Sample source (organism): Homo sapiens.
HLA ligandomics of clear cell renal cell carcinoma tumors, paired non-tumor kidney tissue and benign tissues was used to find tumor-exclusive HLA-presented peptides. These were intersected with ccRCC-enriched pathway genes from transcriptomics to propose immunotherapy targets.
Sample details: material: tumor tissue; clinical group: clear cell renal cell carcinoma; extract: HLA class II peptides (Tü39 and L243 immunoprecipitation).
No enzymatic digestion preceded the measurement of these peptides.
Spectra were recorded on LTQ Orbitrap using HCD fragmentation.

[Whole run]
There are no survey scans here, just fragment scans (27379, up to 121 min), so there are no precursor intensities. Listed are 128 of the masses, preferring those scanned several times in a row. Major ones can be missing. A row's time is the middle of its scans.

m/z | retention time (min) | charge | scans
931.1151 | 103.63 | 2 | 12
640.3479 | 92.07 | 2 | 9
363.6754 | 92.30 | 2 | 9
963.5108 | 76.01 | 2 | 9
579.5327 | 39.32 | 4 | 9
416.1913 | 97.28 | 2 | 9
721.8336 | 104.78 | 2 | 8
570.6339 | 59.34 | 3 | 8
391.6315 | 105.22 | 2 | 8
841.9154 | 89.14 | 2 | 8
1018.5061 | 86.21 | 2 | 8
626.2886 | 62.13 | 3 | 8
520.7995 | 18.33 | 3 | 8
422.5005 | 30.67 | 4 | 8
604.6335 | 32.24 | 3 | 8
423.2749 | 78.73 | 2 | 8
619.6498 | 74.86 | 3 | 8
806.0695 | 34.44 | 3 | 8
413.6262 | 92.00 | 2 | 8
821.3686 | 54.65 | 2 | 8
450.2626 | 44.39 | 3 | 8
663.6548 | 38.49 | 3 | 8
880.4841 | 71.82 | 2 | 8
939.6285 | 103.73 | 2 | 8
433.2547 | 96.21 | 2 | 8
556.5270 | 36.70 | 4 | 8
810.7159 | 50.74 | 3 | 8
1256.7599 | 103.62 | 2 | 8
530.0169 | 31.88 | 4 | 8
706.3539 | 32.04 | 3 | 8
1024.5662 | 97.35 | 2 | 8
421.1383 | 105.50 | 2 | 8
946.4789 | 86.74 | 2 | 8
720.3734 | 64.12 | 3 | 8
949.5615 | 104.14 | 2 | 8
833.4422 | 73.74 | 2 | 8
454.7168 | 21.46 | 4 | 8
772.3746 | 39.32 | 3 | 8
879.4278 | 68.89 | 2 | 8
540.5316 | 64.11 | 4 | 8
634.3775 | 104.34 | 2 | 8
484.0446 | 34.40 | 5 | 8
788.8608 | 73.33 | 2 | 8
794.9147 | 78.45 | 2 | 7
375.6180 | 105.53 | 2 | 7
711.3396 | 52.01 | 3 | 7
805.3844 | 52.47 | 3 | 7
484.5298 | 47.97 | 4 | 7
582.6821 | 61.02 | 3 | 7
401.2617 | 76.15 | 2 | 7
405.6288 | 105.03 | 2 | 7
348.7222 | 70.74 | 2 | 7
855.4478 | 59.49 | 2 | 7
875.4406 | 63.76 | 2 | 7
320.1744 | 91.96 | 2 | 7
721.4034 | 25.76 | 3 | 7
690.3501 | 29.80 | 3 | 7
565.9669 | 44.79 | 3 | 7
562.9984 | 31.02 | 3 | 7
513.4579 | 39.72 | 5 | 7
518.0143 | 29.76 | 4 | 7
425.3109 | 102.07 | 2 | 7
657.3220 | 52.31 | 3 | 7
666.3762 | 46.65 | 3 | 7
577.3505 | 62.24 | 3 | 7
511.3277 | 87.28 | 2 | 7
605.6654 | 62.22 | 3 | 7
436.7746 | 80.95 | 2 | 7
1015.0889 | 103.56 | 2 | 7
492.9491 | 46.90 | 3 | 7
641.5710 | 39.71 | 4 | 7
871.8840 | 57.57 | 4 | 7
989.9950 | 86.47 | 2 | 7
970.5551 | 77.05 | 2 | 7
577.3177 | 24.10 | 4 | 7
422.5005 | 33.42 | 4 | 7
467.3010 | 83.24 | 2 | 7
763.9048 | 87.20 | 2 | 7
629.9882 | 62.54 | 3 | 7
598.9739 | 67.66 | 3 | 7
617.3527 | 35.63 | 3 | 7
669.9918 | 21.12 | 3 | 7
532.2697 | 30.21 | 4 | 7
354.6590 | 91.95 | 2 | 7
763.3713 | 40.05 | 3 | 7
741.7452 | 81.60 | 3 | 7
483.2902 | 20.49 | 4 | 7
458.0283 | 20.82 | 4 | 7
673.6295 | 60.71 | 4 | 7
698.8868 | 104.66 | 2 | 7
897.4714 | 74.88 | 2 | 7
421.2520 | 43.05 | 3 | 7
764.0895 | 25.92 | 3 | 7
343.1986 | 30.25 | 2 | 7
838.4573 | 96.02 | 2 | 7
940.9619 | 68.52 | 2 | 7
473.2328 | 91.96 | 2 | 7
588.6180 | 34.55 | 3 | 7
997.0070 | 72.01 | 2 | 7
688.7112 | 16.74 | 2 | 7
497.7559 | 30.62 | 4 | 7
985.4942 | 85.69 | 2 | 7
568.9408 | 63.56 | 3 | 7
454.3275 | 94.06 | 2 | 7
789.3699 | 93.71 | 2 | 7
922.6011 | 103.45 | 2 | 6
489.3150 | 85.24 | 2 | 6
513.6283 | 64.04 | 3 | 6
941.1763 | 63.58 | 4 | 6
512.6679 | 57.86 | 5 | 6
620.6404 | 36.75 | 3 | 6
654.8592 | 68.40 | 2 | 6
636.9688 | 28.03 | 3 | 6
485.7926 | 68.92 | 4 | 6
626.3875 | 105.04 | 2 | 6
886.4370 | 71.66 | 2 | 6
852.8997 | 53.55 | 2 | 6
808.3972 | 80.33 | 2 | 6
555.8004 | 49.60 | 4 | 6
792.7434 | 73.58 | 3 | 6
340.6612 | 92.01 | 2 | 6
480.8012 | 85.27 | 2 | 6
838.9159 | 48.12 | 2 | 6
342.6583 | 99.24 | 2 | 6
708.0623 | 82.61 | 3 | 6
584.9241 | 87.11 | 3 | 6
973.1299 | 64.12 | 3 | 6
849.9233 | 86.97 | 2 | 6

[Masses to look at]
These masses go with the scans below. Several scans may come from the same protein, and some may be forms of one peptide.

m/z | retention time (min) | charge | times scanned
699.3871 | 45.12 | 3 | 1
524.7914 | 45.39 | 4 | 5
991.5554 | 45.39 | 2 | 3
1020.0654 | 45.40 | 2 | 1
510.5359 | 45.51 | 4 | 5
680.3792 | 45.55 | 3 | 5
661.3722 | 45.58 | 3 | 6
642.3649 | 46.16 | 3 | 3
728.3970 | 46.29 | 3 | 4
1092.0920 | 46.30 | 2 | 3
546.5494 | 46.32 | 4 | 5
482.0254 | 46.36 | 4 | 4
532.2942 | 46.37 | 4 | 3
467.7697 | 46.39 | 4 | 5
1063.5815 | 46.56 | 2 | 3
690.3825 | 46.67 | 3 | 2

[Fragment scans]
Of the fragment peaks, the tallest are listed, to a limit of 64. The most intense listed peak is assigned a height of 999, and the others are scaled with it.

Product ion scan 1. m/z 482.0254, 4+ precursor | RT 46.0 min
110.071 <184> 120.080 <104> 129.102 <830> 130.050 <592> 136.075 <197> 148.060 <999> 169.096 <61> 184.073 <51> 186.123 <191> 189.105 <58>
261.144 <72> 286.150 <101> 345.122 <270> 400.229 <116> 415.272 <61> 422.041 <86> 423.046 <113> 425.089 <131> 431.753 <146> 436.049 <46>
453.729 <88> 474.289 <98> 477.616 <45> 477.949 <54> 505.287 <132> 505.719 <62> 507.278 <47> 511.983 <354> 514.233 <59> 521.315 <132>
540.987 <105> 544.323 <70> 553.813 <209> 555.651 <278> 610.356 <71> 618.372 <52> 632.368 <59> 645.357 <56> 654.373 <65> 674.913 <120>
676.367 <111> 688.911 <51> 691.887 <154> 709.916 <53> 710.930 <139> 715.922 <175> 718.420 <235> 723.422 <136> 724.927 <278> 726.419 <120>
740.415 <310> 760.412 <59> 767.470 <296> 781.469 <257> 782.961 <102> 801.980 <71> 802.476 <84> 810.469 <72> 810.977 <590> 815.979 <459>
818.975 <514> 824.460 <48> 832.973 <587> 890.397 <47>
Interpreted peaks: 148.06: y1, 130.05: y1-H2O, 832.97: b14(2+), 555.65: b14(3+), 724.93: b12(2+), 781.47: b13(2+), 136.08: immonium Y, 186.12: b2, 715.92: b12-H2O(2+), 521.32: b13(3+), 120.08: immonium F, 261.14: y2, 169.10: b2-NH3, 415.27: b7(2+), 824.46: b14-NH3(2+)
Matches:
- GKKLRVFVYRNSLCIE | 90%
Protein: Transforming growth factor-beta-induced protein ig-h3 (TGFBI, Q15582)

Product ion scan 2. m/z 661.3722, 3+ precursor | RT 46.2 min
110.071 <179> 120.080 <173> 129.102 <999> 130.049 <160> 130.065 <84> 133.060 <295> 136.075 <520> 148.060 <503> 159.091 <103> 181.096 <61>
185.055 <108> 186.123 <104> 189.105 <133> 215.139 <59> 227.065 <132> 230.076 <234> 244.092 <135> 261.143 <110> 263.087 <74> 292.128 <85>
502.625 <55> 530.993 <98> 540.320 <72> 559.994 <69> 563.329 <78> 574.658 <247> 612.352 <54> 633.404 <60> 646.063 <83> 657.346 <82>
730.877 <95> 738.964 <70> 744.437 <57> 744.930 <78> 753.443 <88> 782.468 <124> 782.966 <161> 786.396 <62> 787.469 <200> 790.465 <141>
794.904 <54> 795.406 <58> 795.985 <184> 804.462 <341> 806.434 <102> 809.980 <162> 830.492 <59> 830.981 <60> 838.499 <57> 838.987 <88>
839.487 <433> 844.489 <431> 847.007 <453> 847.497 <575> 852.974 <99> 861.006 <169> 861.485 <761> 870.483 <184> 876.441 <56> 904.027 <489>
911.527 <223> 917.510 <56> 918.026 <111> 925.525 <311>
Compared with scan 1, this peptide measures about 57.02 Da heavier. Shared peaks include scan 1's y1 and y2. Shifted by that mass, divided by the ion's charge: scan 1's b12(2+) to 753.44 (b13(2+) here), b13(2+) to 809.98 (b14(2+) here), b14(2+) to 861.49 (b15(2+) here).
Interpreted peaks: 861.49: b15(2+), 136.08: immonium Y, 148.06: y1, 925.53: y15-H2O(2+), 870.48: y14(2+), 120.08: immonium F, 809.98: b14(2+), 130.05: y1-H2O, 918.03: b16(2+), 261.14: y2, 186.12: b4(2+), 806.43: y13(2+), 852.97: b15-NH3(2+), 753.44: b13(2+), 744.93: b13-NH3(2+), 744.44: b13-H2O(2+)
Matches:
- GGKKLRVFVYRNSLCIE | 90%
Protein: Transforming growth factor-beta-induced protein ig-h3 (TGFBI, Q15582)

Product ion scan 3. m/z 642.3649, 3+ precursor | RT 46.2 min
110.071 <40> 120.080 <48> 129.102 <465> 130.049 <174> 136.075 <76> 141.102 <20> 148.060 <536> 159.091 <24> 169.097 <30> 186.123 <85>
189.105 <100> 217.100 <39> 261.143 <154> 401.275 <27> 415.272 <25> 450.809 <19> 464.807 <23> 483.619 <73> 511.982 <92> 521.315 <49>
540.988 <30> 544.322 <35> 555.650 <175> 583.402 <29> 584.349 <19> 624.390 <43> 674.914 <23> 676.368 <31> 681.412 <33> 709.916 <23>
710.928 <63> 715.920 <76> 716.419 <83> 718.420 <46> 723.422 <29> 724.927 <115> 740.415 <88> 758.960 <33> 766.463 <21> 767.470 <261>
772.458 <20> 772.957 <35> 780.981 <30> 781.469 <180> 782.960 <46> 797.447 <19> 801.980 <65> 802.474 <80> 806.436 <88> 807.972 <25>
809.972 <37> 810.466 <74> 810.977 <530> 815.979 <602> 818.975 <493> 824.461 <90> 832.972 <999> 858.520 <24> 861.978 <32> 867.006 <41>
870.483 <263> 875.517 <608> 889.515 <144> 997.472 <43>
Same neutral mass as scan 1, in a different charge state and at about the same time. Recurring here: that scan's b2, b7(2+), b12(2+), b13(2+), b14(2+), y1 and y2.
Interpreted peaks: 832.97: b14(2+), 148.06: y1, 870.48: y14(2+), 781.47: b13(2+), 130.05: y1-H2O, 261.14: y2, 889.52: b15(2+), 724.93: b12(2+), 189.11: LC-CO internal, 824.46: b14-NH3(2+), 806.44: y13(2+), 186.12: b2, 716.42: b12-NH3(2+), 136.08: immonium Y, 715.92: b12-H2O(2+), 120.08: immonium F, 624.39: b10(2+), 997.47: y8, 217.10: LC internal, 772.96: b13-NH3(2+), 681.41: b11(2+), 169.10: b2-NH3, 583.40: b5, 415.27: b7(2+), 464.81: b8(2+), 772.46: b13-H2O(2+)
Matches:
- GKKLRVFVYRNSLCIE | 99%
Protein: Transforming growth factor-beta-induced protein ig-h3 (TGFBI, Q15582)

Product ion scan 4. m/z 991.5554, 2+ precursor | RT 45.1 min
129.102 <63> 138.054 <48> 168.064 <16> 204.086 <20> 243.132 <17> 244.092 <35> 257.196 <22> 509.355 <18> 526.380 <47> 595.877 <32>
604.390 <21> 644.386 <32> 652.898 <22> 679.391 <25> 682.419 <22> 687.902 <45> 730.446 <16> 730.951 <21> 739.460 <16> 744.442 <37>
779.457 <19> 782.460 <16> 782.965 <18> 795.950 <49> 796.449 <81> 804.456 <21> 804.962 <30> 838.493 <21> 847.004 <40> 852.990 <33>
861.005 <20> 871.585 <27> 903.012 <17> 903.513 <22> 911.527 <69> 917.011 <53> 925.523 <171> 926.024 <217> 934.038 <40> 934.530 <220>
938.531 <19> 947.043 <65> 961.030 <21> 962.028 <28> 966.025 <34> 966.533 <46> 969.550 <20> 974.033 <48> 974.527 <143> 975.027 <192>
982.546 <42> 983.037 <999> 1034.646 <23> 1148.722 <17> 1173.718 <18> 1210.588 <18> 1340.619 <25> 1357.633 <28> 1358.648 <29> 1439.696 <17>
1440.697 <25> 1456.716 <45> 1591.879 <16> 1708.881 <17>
Interpreted peaks: 983.04: precursor-NH3(2+), 926.02: b15(2+) M+1, 925.52: b15(2+), 796.45: b13-NH3(2+) M+1, 917.01: b15-NH3(2+), 795.95: b13-NH3(2+), 526.38: b4, 687.90: b11-NH3(2+), 1456.72: y12, 982.55: precursor-H2O(2+), 744.44: b12-NH3(2+), 244.09: y2-H2O, 595.88: b9(2+), 644.39: b10-NH3(2+), 804.96: b13(2+) M+1, 871.59: b7, 1440.70: y12-NH3 M+1, 1340.62: y11-NH3, 1034.65: b8, 652.90: b10(2+), 257.20: b2, 804.46: b13(2+), 861.01: b14(2+), 509.36: b4-NH3, 1210.59: y10, 1173.72: b9-NH3, 1708.88: y14-NH3, 1439.70: y12-NH3, 243.13: IE internal
Matches:
- KKLRVFVYRNSLCIEN | 99%
Protein: Transforming growth factor-beta-induced protein ig-h3 (TGFBI, Q15582)

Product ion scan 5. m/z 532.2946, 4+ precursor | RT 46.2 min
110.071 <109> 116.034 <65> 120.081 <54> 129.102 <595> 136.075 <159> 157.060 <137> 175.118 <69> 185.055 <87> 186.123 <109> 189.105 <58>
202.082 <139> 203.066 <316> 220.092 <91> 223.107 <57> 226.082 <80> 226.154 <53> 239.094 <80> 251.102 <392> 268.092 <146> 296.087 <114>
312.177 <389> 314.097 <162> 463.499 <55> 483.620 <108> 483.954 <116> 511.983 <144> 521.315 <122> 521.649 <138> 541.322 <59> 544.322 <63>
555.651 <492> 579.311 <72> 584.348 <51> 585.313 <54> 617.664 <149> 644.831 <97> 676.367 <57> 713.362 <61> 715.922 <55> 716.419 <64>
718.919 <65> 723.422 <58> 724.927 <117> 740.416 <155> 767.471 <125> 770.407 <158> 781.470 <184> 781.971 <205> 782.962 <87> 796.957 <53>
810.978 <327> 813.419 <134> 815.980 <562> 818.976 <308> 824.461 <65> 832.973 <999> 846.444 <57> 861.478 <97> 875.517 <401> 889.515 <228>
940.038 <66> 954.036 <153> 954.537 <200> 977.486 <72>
Relative to scan 3, the neutral mass is about 201.08 Da heavier. Recurring here: that scan's b2, b12(2+), b13(2+), b14(2+) and b15(2+).
Interpreted peaks: 832.97: b14(2+), 555.65: b14(3+), 203.07: y2-NH3, 889.52: b15(2+), 781.97: b13(2+) M+1, 954.54: b16(2+) M+1, 781.47: b13(2+), 136.08: immonium Y, 954.04: b16(2+), 202.08: y2-H2O, 521.65: b13(3+) M+1, 521.32: b13(3+), 724.93: b12(2+), 483.95: b12(3+) M+1, 186.12: b2, 483.62: b12(3+), 220.09: y2, 824.46: b14-NH3(2+), 716.42: b12-NH3(2+), 715.92: b12-H2O(2+), 120.08: immonium F
Matches:
- GKKLRVFVYRNSLCIENS | 90%
Protein: Transforming growth factor-beta-induced protein ig-h3 (TGFBI, Q15582)

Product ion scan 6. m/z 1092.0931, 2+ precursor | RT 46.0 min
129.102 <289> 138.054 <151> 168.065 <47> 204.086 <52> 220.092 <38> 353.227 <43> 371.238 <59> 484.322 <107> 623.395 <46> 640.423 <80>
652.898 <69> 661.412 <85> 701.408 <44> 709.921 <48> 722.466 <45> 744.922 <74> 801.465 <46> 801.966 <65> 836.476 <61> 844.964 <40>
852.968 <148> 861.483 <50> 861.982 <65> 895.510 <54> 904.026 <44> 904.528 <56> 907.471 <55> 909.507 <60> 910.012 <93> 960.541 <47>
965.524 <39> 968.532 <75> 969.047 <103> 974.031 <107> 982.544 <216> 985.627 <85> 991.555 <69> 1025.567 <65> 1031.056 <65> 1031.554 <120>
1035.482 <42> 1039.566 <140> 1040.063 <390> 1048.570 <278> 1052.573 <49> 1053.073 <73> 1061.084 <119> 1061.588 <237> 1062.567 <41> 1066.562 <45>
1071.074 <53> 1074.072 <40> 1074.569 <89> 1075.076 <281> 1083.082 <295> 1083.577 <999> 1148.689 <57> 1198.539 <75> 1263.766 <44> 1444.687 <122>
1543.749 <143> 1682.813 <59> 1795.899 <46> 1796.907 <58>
Compared with scan 5, the neutral mass is about 57.02 Da heavier. Recurring here: scan 5's y2. Shifted by that mass, divided by the ion's charge: scan 5's b14(2+) to 861.48 (b15(2+) here), b16(2+) to 982.54 (b17(2+) here).
Interpreted peaks: 1083.58: precursor-NH3(2+), 1083.08: precursor-H2O(2+), 982.54: b17(2+), 852.97: b15-NH3(2+), 1543.75: y13, 1039.57: b18(2+), 1444.69: y12, 1031.55: b18-NH3(2+) M+1, 484.32: b5, 974.03: b17-NH3(2+), 910.01: b16-NH3(2+) M+1, 985.63: b9, 640.42: b6, 1198.54: y10, 744.92: b13-NH3(2+), 652.90: b11(2+), 801.97: b14-NH3(2+) M+1, 1031.06: b18-NH3(2+), 861.98: b15(2+) M+1, 909.51: b16-NH3(2+), 1682.81: y14-NH3, 371.24: b4, 1796.91: y15-NH3 M+1, 1148.69: b10, 861.48: b15(2+), 709.92: b12(2+), 1795.90: y15-NH3, 801.47: b14-NH3(2+), 623.40: b6-NH3, 722.47: b7-NH3, 701.41: b12-NH3(2+), 353.23: b4-H2O, 1035.48: y9, 220.09: y2
Matches:
- GGKKLRVFVYRNSLCIENS | 99%
Protein: Transforming growth factor-beta-induced protein ig-h3 (TGFBI, Q15582)

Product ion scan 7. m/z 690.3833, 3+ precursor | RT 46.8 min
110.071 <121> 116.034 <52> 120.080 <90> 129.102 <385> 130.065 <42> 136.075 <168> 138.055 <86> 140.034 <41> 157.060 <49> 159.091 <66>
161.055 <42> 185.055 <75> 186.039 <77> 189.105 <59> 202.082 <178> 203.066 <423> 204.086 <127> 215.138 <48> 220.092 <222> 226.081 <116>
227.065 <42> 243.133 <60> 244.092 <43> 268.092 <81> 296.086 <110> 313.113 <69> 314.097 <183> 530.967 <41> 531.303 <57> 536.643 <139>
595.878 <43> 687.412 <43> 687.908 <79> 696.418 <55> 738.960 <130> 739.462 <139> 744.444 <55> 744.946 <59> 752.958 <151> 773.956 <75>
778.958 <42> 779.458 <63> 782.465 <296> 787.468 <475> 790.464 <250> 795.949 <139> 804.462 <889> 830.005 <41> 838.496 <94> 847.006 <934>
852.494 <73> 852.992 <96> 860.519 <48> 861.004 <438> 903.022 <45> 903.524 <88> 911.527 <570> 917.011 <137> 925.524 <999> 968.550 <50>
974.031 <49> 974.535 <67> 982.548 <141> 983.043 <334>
Against scan 5, the neutral mass is about 57.02 Da lighter. Recurring here: that scan's y2. Shifted by that mass, divided by the ion's charge: scan 5's b12(2+) to 696.42 (b11(2+) here), b13(2+) to 752.96 (b12(2+) here), b14(2+) to 804.46 (b13(2+) here), b15(2+) to 861.00 (b14(2+) here), b16(2+) to 925.52 (b15(2+) here).
Interpreted peaks: 925.52: b15(2+), 804.46: b13(2+), 861.00: b14(2+), 203.07: y2-NH3, 129.10: b2(2+), 220.09: y2, 202.08: y2-H2O, 136.08: immonium Y, 752.96: b12(2+), 982.55: b16(2+), 795.95: b13-NH3(2+), 917.01: b15-NH3(2+), 226.08: EN-H2O internal, 852.99: b14-NH3(2+) M+1, 120.08: immonium F, 687.91: b11-NH3(2+), 852.49: b14-NH3(2+), 974.54: b16-NH3(2+) M+1, 243.13: IE internal, 744.95: b12-NH3(2+) M+1, 696.42: b11(2+), 744.44: b12-NH3(2+), 974.03: b16-NH3(2+), 215.14: IE-CO internal, 687.41: b11-H2O(2+), 595.88: b9(2+), 244.09: EN internal
Matches:
- KKLRVFVYRNSLCIENS | 99%
Protein: Transforming growth factor-beta-induced protein ig-h3 (TGFBI, Q15582)

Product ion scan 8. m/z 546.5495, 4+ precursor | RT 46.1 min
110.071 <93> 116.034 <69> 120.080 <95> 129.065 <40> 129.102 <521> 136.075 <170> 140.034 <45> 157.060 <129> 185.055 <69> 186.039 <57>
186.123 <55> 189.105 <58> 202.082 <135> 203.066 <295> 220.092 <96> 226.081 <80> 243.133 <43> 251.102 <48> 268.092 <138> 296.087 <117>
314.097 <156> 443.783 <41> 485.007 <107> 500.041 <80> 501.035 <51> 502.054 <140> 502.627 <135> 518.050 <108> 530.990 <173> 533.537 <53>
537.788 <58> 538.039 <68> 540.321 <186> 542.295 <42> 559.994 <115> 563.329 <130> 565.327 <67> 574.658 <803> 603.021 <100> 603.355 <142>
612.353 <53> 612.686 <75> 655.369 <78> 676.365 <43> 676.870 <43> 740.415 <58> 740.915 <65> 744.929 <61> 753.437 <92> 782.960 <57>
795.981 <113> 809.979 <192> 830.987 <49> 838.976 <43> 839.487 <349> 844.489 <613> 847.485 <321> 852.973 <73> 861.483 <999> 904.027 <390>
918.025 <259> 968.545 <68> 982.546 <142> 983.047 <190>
The same neutral mass as scan 6, at another charge and at about the same time. The peaks in common include that scan's b15(2+), b17(2+) and y2.
Interpreted peaks: 861.48: b15(2+), 574.66: b15(3+), 203.07: y2-NH3, 918.03: b16(2+), 809.98: b14(2+), 983.05: b17(2+) M+1, 540.32: b14(3+), 136.08: immonium Y, 982.55: b17(2+), 502.63: b13(3+), 202.08: y2-H2O, 220.09: y2, 120.08: immonium F, 753.44: b13(2+), 655.37: b17(3+), 612.69: b16(3+) M+1, 852.97: b15-NH3(2+), 744.93: b13-NH3(2+), 186.12: b4(2+), 612.35: b16(3+), 243.13: IE internal, 542.30: precursor-NH3(4+), 443.78: b8(2+)
Matches:
- GGKKLRVFVYRNSLCIENS | 90%
Protein: Transforming growth factor-beta-induced protein ig-h3 (TGFBI, Q15582)

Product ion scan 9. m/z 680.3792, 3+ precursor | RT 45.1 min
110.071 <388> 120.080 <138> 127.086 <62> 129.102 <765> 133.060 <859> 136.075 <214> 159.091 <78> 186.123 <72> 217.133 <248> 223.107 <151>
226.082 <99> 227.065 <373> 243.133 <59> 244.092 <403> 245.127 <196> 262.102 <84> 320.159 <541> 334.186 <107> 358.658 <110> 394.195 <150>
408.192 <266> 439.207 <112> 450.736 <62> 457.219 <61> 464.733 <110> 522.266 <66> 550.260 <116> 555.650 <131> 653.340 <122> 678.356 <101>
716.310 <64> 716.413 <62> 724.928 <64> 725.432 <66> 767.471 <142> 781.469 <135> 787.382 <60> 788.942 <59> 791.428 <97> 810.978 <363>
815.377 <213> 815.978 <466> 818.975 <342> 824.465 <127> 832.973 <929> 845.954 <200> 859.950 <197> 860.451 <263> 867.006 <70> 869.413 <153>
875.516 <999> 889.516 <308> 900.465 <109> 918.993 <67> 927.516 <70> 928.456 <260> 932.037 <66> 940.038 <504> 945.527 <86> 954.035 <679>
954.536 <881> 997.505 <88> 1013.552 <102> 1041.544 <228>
Compared with scan 4, this peptide measures about 57.02 Da heavier. Moved by the same mass, divided by the ion's charge: scan 4's b13(2+) to 832.97 (b14(2+) here), b14(2+) to 889.52 (b15(2+) here), b15(2+) to 954.04 (b16(2+) here).
Interpreted peaks: 832.97: b14(2+), 954.54: b16(2+) M+1, 133.06: y1, 954.04: b16(2+), 244.09: y2-H2O, 889.52: b15(2+), 136.08: immonium Y, 120.08: immonium F, 781.47: b13(2+), 824.47: b14-NH3(2+), 945.53: b16-NH3(2+), 262.10: y2, 186.12: b2, 918.99: y15-NH3(2+), 725.43: b12(2+) M+1, 724.93: b12(2+), 716.41: b12-NH3(2+)
Matches:
- GKKLRVFVYRNSLCIEN | 90%
Protein: Transforming growth factor-beta-induced protein ig-h3 (TGFBI, Q15582)
Likely also present: DGSHRYVILKSEPVHPFG [z=3] - 223.11: y2, 320.16: y3, 457.22: y4, 653.34: y6, 716.31: b6, 815.38: b7, 869.41: y8, 928.46: b8, 997.51: y9, 1041.54: b9

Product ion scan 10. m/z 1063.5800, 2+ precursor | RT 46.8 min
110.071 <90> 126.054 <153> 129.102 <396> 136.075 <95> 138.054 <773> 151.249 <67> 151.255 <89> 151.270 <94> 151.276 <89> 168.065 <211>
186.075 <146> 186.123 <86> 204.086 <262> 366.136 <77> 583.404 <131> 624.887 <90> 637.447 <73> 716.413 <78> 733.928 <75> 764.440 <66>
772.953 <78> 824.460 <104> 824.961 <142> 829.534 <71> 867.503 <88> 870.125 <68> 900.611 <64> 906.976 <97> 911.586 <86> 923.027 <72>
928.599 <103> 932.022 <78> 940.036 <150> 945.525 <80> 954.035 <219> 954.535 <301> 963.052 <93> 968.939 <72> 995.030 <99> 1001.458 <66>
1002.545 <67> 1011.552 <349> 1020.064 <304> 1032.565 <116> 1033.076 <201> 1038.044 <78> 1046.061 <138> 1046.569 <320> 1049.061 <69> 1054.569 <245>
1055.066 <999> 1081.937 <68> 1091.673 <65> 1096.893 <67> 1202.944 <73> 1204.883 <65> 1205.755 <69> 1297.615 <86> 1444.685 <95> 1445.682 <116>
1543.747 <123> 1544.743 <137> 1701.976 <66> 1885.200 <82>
Relative to scan 6, the neutral mass is about 57.03 Da lighter. Shared peaks include scan 6's y12 and y13. Moved by the same mass, divided by the ion's charge: scan 6's b6 to 583.40 (b5 here), b9 to 928.60 (b8 here), b10 to 1091.67 (b9 here), b17(2+) to 954.04 (b16(2+) here).
Interpreted peaks: 1055.07: precursor-NH3(2+), 954.54: b16(2+) M+1, 1054.57: precursor-H2O(2+), 954.04: b16(2+), 824.96: b14-NH3(2+) M+1, 1544.74: y13 M+1, 583.40: b5, 1543.75: y13, 1445.68: y12 M+1, 824.46: b14-NH3(2+), 928.60: b8, 906.98: y15(2+), 1444.69: y12, 136.08: immonium Y, 1297.62: y11, 186.12: b2, 911.59: b8-NH3, 945.53: b16-NH3(2+), 716.41: b12-NH3(2+), 772.95: b13-NH3(2+), 829.53: b7, 1002.55: b17-NH3(2+), 1091.67: b9, 900.61: a8
Matches:
- GKKLRVFVYRNSLCIENS | 90%
Protein: Transforming growth factor-beta-induced protein ig-h3 (TGFBI, Q15582)

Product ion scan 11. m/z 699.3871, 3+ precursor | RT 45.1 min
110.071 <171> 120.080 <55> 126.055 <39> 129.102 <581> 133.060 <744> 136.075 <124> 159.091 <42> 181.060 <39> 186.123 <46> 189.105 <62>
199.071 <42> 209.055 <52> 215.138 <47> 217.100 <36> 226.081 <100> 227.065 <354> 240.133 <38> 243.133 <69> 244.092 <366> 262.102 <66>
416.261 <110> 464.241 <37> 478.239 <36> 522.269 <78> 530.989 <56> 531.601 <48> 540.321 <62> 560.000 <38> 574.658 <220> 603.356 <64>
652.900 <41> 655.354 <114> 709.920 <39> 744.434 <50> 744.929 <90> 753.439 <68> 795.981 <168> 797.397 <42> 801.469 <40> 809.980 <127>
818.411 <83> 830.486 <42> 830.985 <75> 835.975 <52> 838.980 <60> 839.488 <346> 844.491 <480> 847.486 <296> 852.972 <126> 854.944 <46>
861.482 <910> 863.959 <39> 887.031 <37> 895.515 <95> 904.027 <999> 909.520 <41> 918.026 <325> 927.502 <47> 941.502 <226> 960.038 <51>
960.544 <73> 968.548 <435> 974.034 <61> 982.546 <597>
Relative to scan 9, this peptide measures about 57.02 Da heavier. Recurring here: that scan's y1 and y2. Moved by the same mass, divided by the ion's charge: scan 9's b12(2+) to 753.44 (b13(2+) here), b13(2+) to 809.98 (b14(2+) here), b14(2+) to 861.48 (b15(2+) here), b15(2+) to 918.03 (b16(2+) here), b16(2+) to 982.55 (b17(2+) here).
Interpreted peaks: 861.48: b15(2+), 133.06: y1, 982.55: b17(2+), 244.09: y2-H2O, 918.03: b16(2+), 809.98: b14(2+), 852.97: b15-NH3(2+), 136.08: immonium Y, 744.93: b13-NH3(2+), 753.44: b13(2+), 262.10: y2, 974.03: b17-NH3(2+), 120.08: immonium F, 744.43: b13-H2O(2+), 927.50: y15(2+), 854.94: y14-NH3(2+), 186.12: b4(2+), 652.90: b11(2+), 801.47: b14-NH3(2+), 709.92: b12(2+)
Matches:
- GGKKLRVFVYRNSLCIEN | 99%
Protein: Transforming growth factor-beta-induced protein ig-h3 (TGFBI, Q15582)

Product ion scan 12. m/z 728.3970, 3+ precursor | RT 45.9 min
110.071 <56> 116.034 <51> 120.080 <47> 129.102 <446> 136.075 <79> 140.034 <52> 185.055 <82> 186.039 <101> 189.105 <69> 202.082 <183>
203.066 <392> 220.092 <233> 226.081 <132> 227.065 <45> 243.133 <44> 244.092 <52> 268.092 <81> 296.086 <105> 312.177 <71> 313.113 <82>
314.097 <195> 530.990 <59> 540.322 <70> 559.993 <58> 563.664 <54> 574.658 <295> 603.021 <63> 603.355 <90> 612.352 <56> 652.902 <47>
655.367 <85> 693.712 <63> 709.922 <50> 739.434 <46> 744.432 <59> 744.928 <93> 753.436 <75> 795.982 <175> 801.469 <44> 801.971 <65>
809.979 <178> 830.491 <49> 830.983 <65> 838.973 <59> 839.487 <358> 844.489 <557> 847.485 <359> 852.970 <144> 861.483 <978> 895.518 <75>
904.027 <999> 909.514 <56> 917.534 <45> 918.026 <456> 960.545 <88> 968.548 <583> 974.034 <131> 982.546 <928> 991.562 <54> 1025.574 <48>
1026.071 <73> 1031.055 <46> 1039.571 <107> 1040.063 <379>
The same neutral mass as scan 8, in a different charge state and at about the same time. Shared peaks include that scan's b13(2+), b14(2+), b15(2+), b16(2+), b17(2+) and y2.
Interpreted peaks: 861.48: b15(2+), 982.55: b17(2+), 918.03: b16(2+), 203.07: y2-NH3, 220.09: y2, 202.08: y2-H2O, 809.98: b14(2+), 852.97: b15-NH3(2+), 226.08: EN-H2O internal, 974.03: b17-NH3(2+), 1039.57: b18(2+), 744.93: b13-NH3(2+), 136.08: immonium Y, 753.44: b13(2+), 1026.07: y17-H2O(2+), 801.97: b14-NH3(2+) M+1, 744.43: b13-H2O(2+), 909.51: b16-NH3(2+), 244.09: EN internal, 709.92: b12(2+), 120.08: immonium F, 652.90: b11(2+), 1031.06: b18-NH3(2+), 801.47: b14-NH3(2+), 243.13: IE internal
Matches:
- GGKKLRVFVYRNSLCIENS | 90%
Protein: Transforming growth factor-beta-induced protein ig-h3 (TGFBI, Q15582)

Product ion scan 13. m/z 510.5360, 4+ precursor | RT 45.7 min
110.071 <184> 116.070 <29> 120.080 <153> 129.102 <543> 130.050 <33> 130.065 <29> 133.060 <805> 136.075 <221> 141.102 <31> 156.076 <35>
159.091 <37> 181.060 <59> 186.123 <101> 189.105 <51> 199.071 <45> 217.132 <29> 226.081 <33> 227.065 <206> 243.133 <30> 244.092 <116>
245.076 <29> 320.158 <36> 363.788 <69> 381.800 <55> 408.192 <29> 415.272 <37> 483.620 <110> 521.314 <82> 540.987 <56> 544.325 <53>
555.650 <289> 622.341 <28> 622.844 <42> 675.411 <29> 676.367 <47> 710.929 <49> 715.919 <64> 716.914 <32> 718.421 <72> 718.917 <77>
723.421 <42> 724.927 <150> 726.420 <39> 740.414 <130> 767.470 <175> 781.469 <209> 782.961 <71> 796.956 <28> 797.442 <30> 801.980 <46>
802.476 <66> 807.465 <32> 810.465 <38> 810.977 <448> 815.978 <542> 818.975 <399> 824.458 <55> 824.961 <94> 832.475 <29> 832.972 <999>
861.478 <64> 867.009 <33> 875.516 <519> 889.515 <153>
Same neutral mass as scan 9, at another charge. Shared peaks include scan 9's b2, b12(2+), b13(2+), b14(2+), b15(2+) and y1.
Interpreted peaks: 832.97: b14(2+), 133.06: y1, 555.65: b14(3+), 136.08: immonium Y, 781.47: b13(2+), 120.08: immonium F, 889.52: b15(2+), 724.93: b12(2+), 244.09: y2-H2O, 483.62: b12(3+), 186.12: b2, 824.96: b14-NH3(2+) M+1, 521.31: b13(3+), 715.92: b12-H2O(2+), 824.46: b14-NH3(2+), 415.27: b7(2+), 243.13: IE internal, 245.08: y2-NH3
Matches:
- GKKLRVFVYRNSLCIEN | 90%
Protein: Transforming growth factor-beta-induced protein ig-h3 (TGFBI, Q15582)

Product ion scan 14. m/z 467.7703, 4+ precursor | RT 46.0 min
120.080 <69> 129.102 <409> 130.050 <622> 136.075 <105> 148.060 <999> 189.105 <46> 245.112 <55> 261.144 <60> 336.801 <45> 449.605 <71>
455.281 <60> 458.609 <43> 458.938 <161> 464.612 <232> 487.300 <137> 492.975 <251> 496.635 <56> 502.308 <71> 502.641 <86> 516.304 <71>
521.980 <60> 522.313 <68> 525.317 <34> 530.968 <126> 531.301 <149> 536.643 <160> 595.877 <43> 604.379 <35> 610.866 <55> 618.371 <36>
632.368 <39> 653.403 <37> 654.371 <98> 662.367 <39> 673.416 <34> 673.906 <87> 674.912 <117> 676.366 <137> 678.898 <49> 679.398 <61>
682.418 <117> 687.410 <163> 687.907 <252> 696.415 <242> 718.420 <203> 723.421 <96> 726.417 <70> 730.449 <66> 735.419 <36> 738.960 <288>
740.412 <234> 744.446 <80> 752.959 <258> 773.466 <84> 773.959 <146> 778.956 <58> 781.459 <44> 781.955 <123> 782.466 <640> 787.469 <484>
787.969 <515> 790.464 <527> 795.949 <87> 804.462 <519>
Against scan 1, the neutral mass is about 57.02 Da lighter. Shared peaks include scan 1's y1 and y2. Moved by the same mass, divided by the ion's charge: that scan's b12(2+) to 696.42 (b11(2+) here), b13(2+) to 752.96 (b12(2+) here), b13(3+) to 502.31 (b12(3+) here), b14(2+) to 804.46 (b13(2+) here), b14(3+) to 536.64 (b13(3+) here).
Interpreted peaks: 148.06: y1, 130.05: y1-H2O, 804.46: b13(2+), 129.10: b2(2+), 752.96: b12(2+), 687.91: b11-NH3(2+), 696.42: b11(2+), 464.61: b11(3+), 687.41: b11-H2O(2+), 536.64: b13(3+), 136.08: immonium Y, 795.95: b13-NH3(2+), 502.64: b12(3+) M+1, 744.45: b12-NH3(2+), 502.31: b12(3+), 120.08: immonium F, 261.14: y2, 595.88: b9(2+)
Matches:
- KKLRVFVYRNSLCIE | 90%
Protein: Transforming growth factor-beta-induced protein ig-h3 (TGFBI, Q15582)

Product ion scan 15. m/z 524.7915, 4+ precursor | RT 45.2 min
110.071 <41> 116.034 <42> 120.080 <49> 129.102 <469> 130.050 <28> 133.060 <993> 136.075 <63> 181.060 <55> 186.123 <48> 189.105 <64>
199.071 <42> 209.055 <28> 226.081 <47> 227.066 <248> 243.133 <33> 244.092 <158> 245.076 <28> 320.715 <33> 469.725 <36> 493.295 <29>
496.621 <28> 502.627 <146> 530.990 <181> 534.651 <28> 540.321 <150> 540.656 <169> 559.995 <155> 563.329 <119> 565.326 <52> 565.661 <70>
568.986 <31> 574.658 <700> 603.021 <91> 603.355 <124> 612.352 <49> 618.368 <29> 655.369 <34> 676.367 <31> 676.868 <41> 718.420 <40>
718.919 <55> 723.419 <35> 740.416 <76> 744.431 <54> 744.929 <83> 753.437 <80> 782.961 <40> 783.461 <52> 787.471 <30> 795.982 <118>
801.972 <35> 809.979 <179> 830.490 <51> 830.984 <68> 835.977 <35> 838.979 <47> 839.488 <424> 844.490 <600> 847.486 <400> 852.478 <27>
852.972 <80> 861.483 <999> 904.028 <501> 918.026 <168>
The same neutral mass as scan 11, in a different charge state and at about the same time. Recurring here: scan 11's b4(2+), b13(2+), b14(2+), b15(2+), b16(2+) and y1.
Interpreted peaks: 861.48: b15(2+), 133.06: y1, 574.66: b15(3+), 809.98: b14(2+), 540.66: b14(3+) M+1, 918.03: b16(2+), 244.09: y2-H2O, 540.32: b14(3+), 502.63: b13(3+), 744.93: b13-NH3(2+), 753.44: b13(2+), 852.97: b15-NH3(2+), 136.08: immonium Y, 744.43: b13-H2O(2+), 120.08: immonium F, 612.35: b16(3+), 186.12: b4(2+), 116.03: y1-NH3, 655.37: b17(3+), 243.13: IE internal, 320.72: b6(2+), 245.08: y2-NH3, 852.48: b15-H2O(2+)
Matches:
- GGKKLRVFVYRNSLCIEN | 90%
Protein: Transforming growth factor-beta-induced protein ig-h3 (TGFBI, Q15582)

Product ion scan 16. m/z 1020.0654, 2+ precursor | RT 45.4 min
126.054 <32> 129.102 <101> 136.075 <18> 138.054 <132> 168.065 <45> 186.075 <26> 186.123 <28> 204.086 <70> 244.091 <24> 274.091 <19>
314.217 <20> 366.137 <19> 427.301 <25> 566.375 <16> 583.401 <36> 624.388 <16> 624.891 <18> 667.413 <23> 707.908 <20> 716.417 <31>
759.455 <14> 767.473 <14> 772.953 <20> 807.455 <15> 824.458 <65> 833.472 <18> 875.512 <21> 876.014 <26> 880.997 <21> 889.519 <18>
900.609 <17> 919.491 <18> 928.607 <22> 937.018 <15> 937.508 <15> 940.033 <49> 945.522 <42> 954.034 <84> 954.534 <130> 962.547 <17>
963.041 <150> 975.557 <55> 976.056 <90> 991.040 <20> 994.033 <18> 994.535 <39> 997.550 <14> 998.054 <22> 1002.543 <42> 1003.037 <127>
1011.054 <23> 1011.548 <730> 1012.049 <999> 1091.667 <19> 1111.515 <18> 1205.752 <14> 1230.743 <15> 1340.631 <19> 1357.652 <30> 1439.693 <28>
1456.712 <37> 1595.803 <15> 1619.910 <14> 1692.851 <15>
The same neutral mass as scan 9, in a different charge state and at about the same time. Recurring here: that scan's b2, b15(2+) and b16(2+).
Interpreted peaks: 1012.05: precursor-NH3(2+) M+1, 1011.55: precursor-NH3(2+), 954.53: b16(2+) M+1, 954.03: b16(2+), 824.46: b14-NH3(2+), 945.52: b16-NH3(2+), 1456.71: y12, 583.40: b5, 716.42: b12-NH3(2+), 1357.65: y11, 186.12: b2, 1439.69: y12-NH3, 427.30: b4, 244.09: y2-H2O, 1011.05: precursor-H2O(2+), 928.61: b8, 881.00: b15-NH3(2+), 314.22: b3, 772.95: b13-NH3(2+), 1091.67: b9, 1340.63: y11-NH3, 1111.52: y9, 889.52: b15(2+), 136.08: immonium Y, 624.89: b10(2+) M+1, 900.61: a8, 624.39: b10(2+), 566.38: b5-NH3, 1230.74: b10-NH3, 1595.80: y13-NH3
Matches:
- GKKLRVFVYRNSLCIEN | 99%
Protein: Transforming growth factor-beta-induced protein ig-h3 (TGFBI, Q15582)

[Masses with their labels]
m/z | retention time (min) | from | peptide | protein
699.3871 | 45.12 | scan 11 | GGKKLRVFVYRNSLCIEN | TGFBI
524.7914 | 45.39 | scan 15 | GGKKLRVFVYRNSLCIEN | TGFBI
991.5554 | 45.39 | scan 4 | KKLRVFVYRNSLCIEN | TGFBI
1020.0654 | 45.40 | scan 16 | GKKLRVFVYRNSLCIEN | TGFBI
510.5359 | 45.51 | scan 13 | GKKLRVFVYRNSLCIEN | TGFBI
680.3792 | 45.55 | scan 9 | GKKLRVFVYRNSLCIEN | TGFBI
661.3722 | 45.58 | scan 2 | GGKKLRVFVYRNSLCIE | TGFBI
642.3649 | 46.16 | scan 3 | GKKLRVFVYRNSLCIE | TGFBI
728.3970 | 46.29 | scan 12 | GGKKLRVFVYRNSLCIENS | TGFBI
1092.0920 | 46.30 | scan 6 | GGKKLRVFVYRNSLCIENS | TGFBI
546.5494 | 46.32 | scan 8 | GGKKLRVFVYRNSLCIENS | TGFBI
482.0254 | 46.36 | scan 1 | GKKLRVFVYRNSLCIE | TGFBI
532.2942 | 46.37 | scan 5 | GKKLRVFVYRNSLCIENS | TGFBI
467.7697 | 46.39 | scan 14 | KKLRVFVYRNSLCIE | TGFBI
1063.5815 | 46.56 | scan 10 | GKKLRVFVYRNSLCIENS | TGFBI
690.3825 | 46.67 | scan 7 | KKLRVFVYRNSLCIENS | TGFBI

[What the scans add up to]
- Scans 1, 2, 3, 4, 5, 6, 7, 8, 9, 10, 11, 12, 13, 14, 15 and 16: 9 peptides of Transforming growth factor-beta-induced protein ig-h3 (TGFBI, Q15582). These scans cover residues 459-477 of its 683 residues.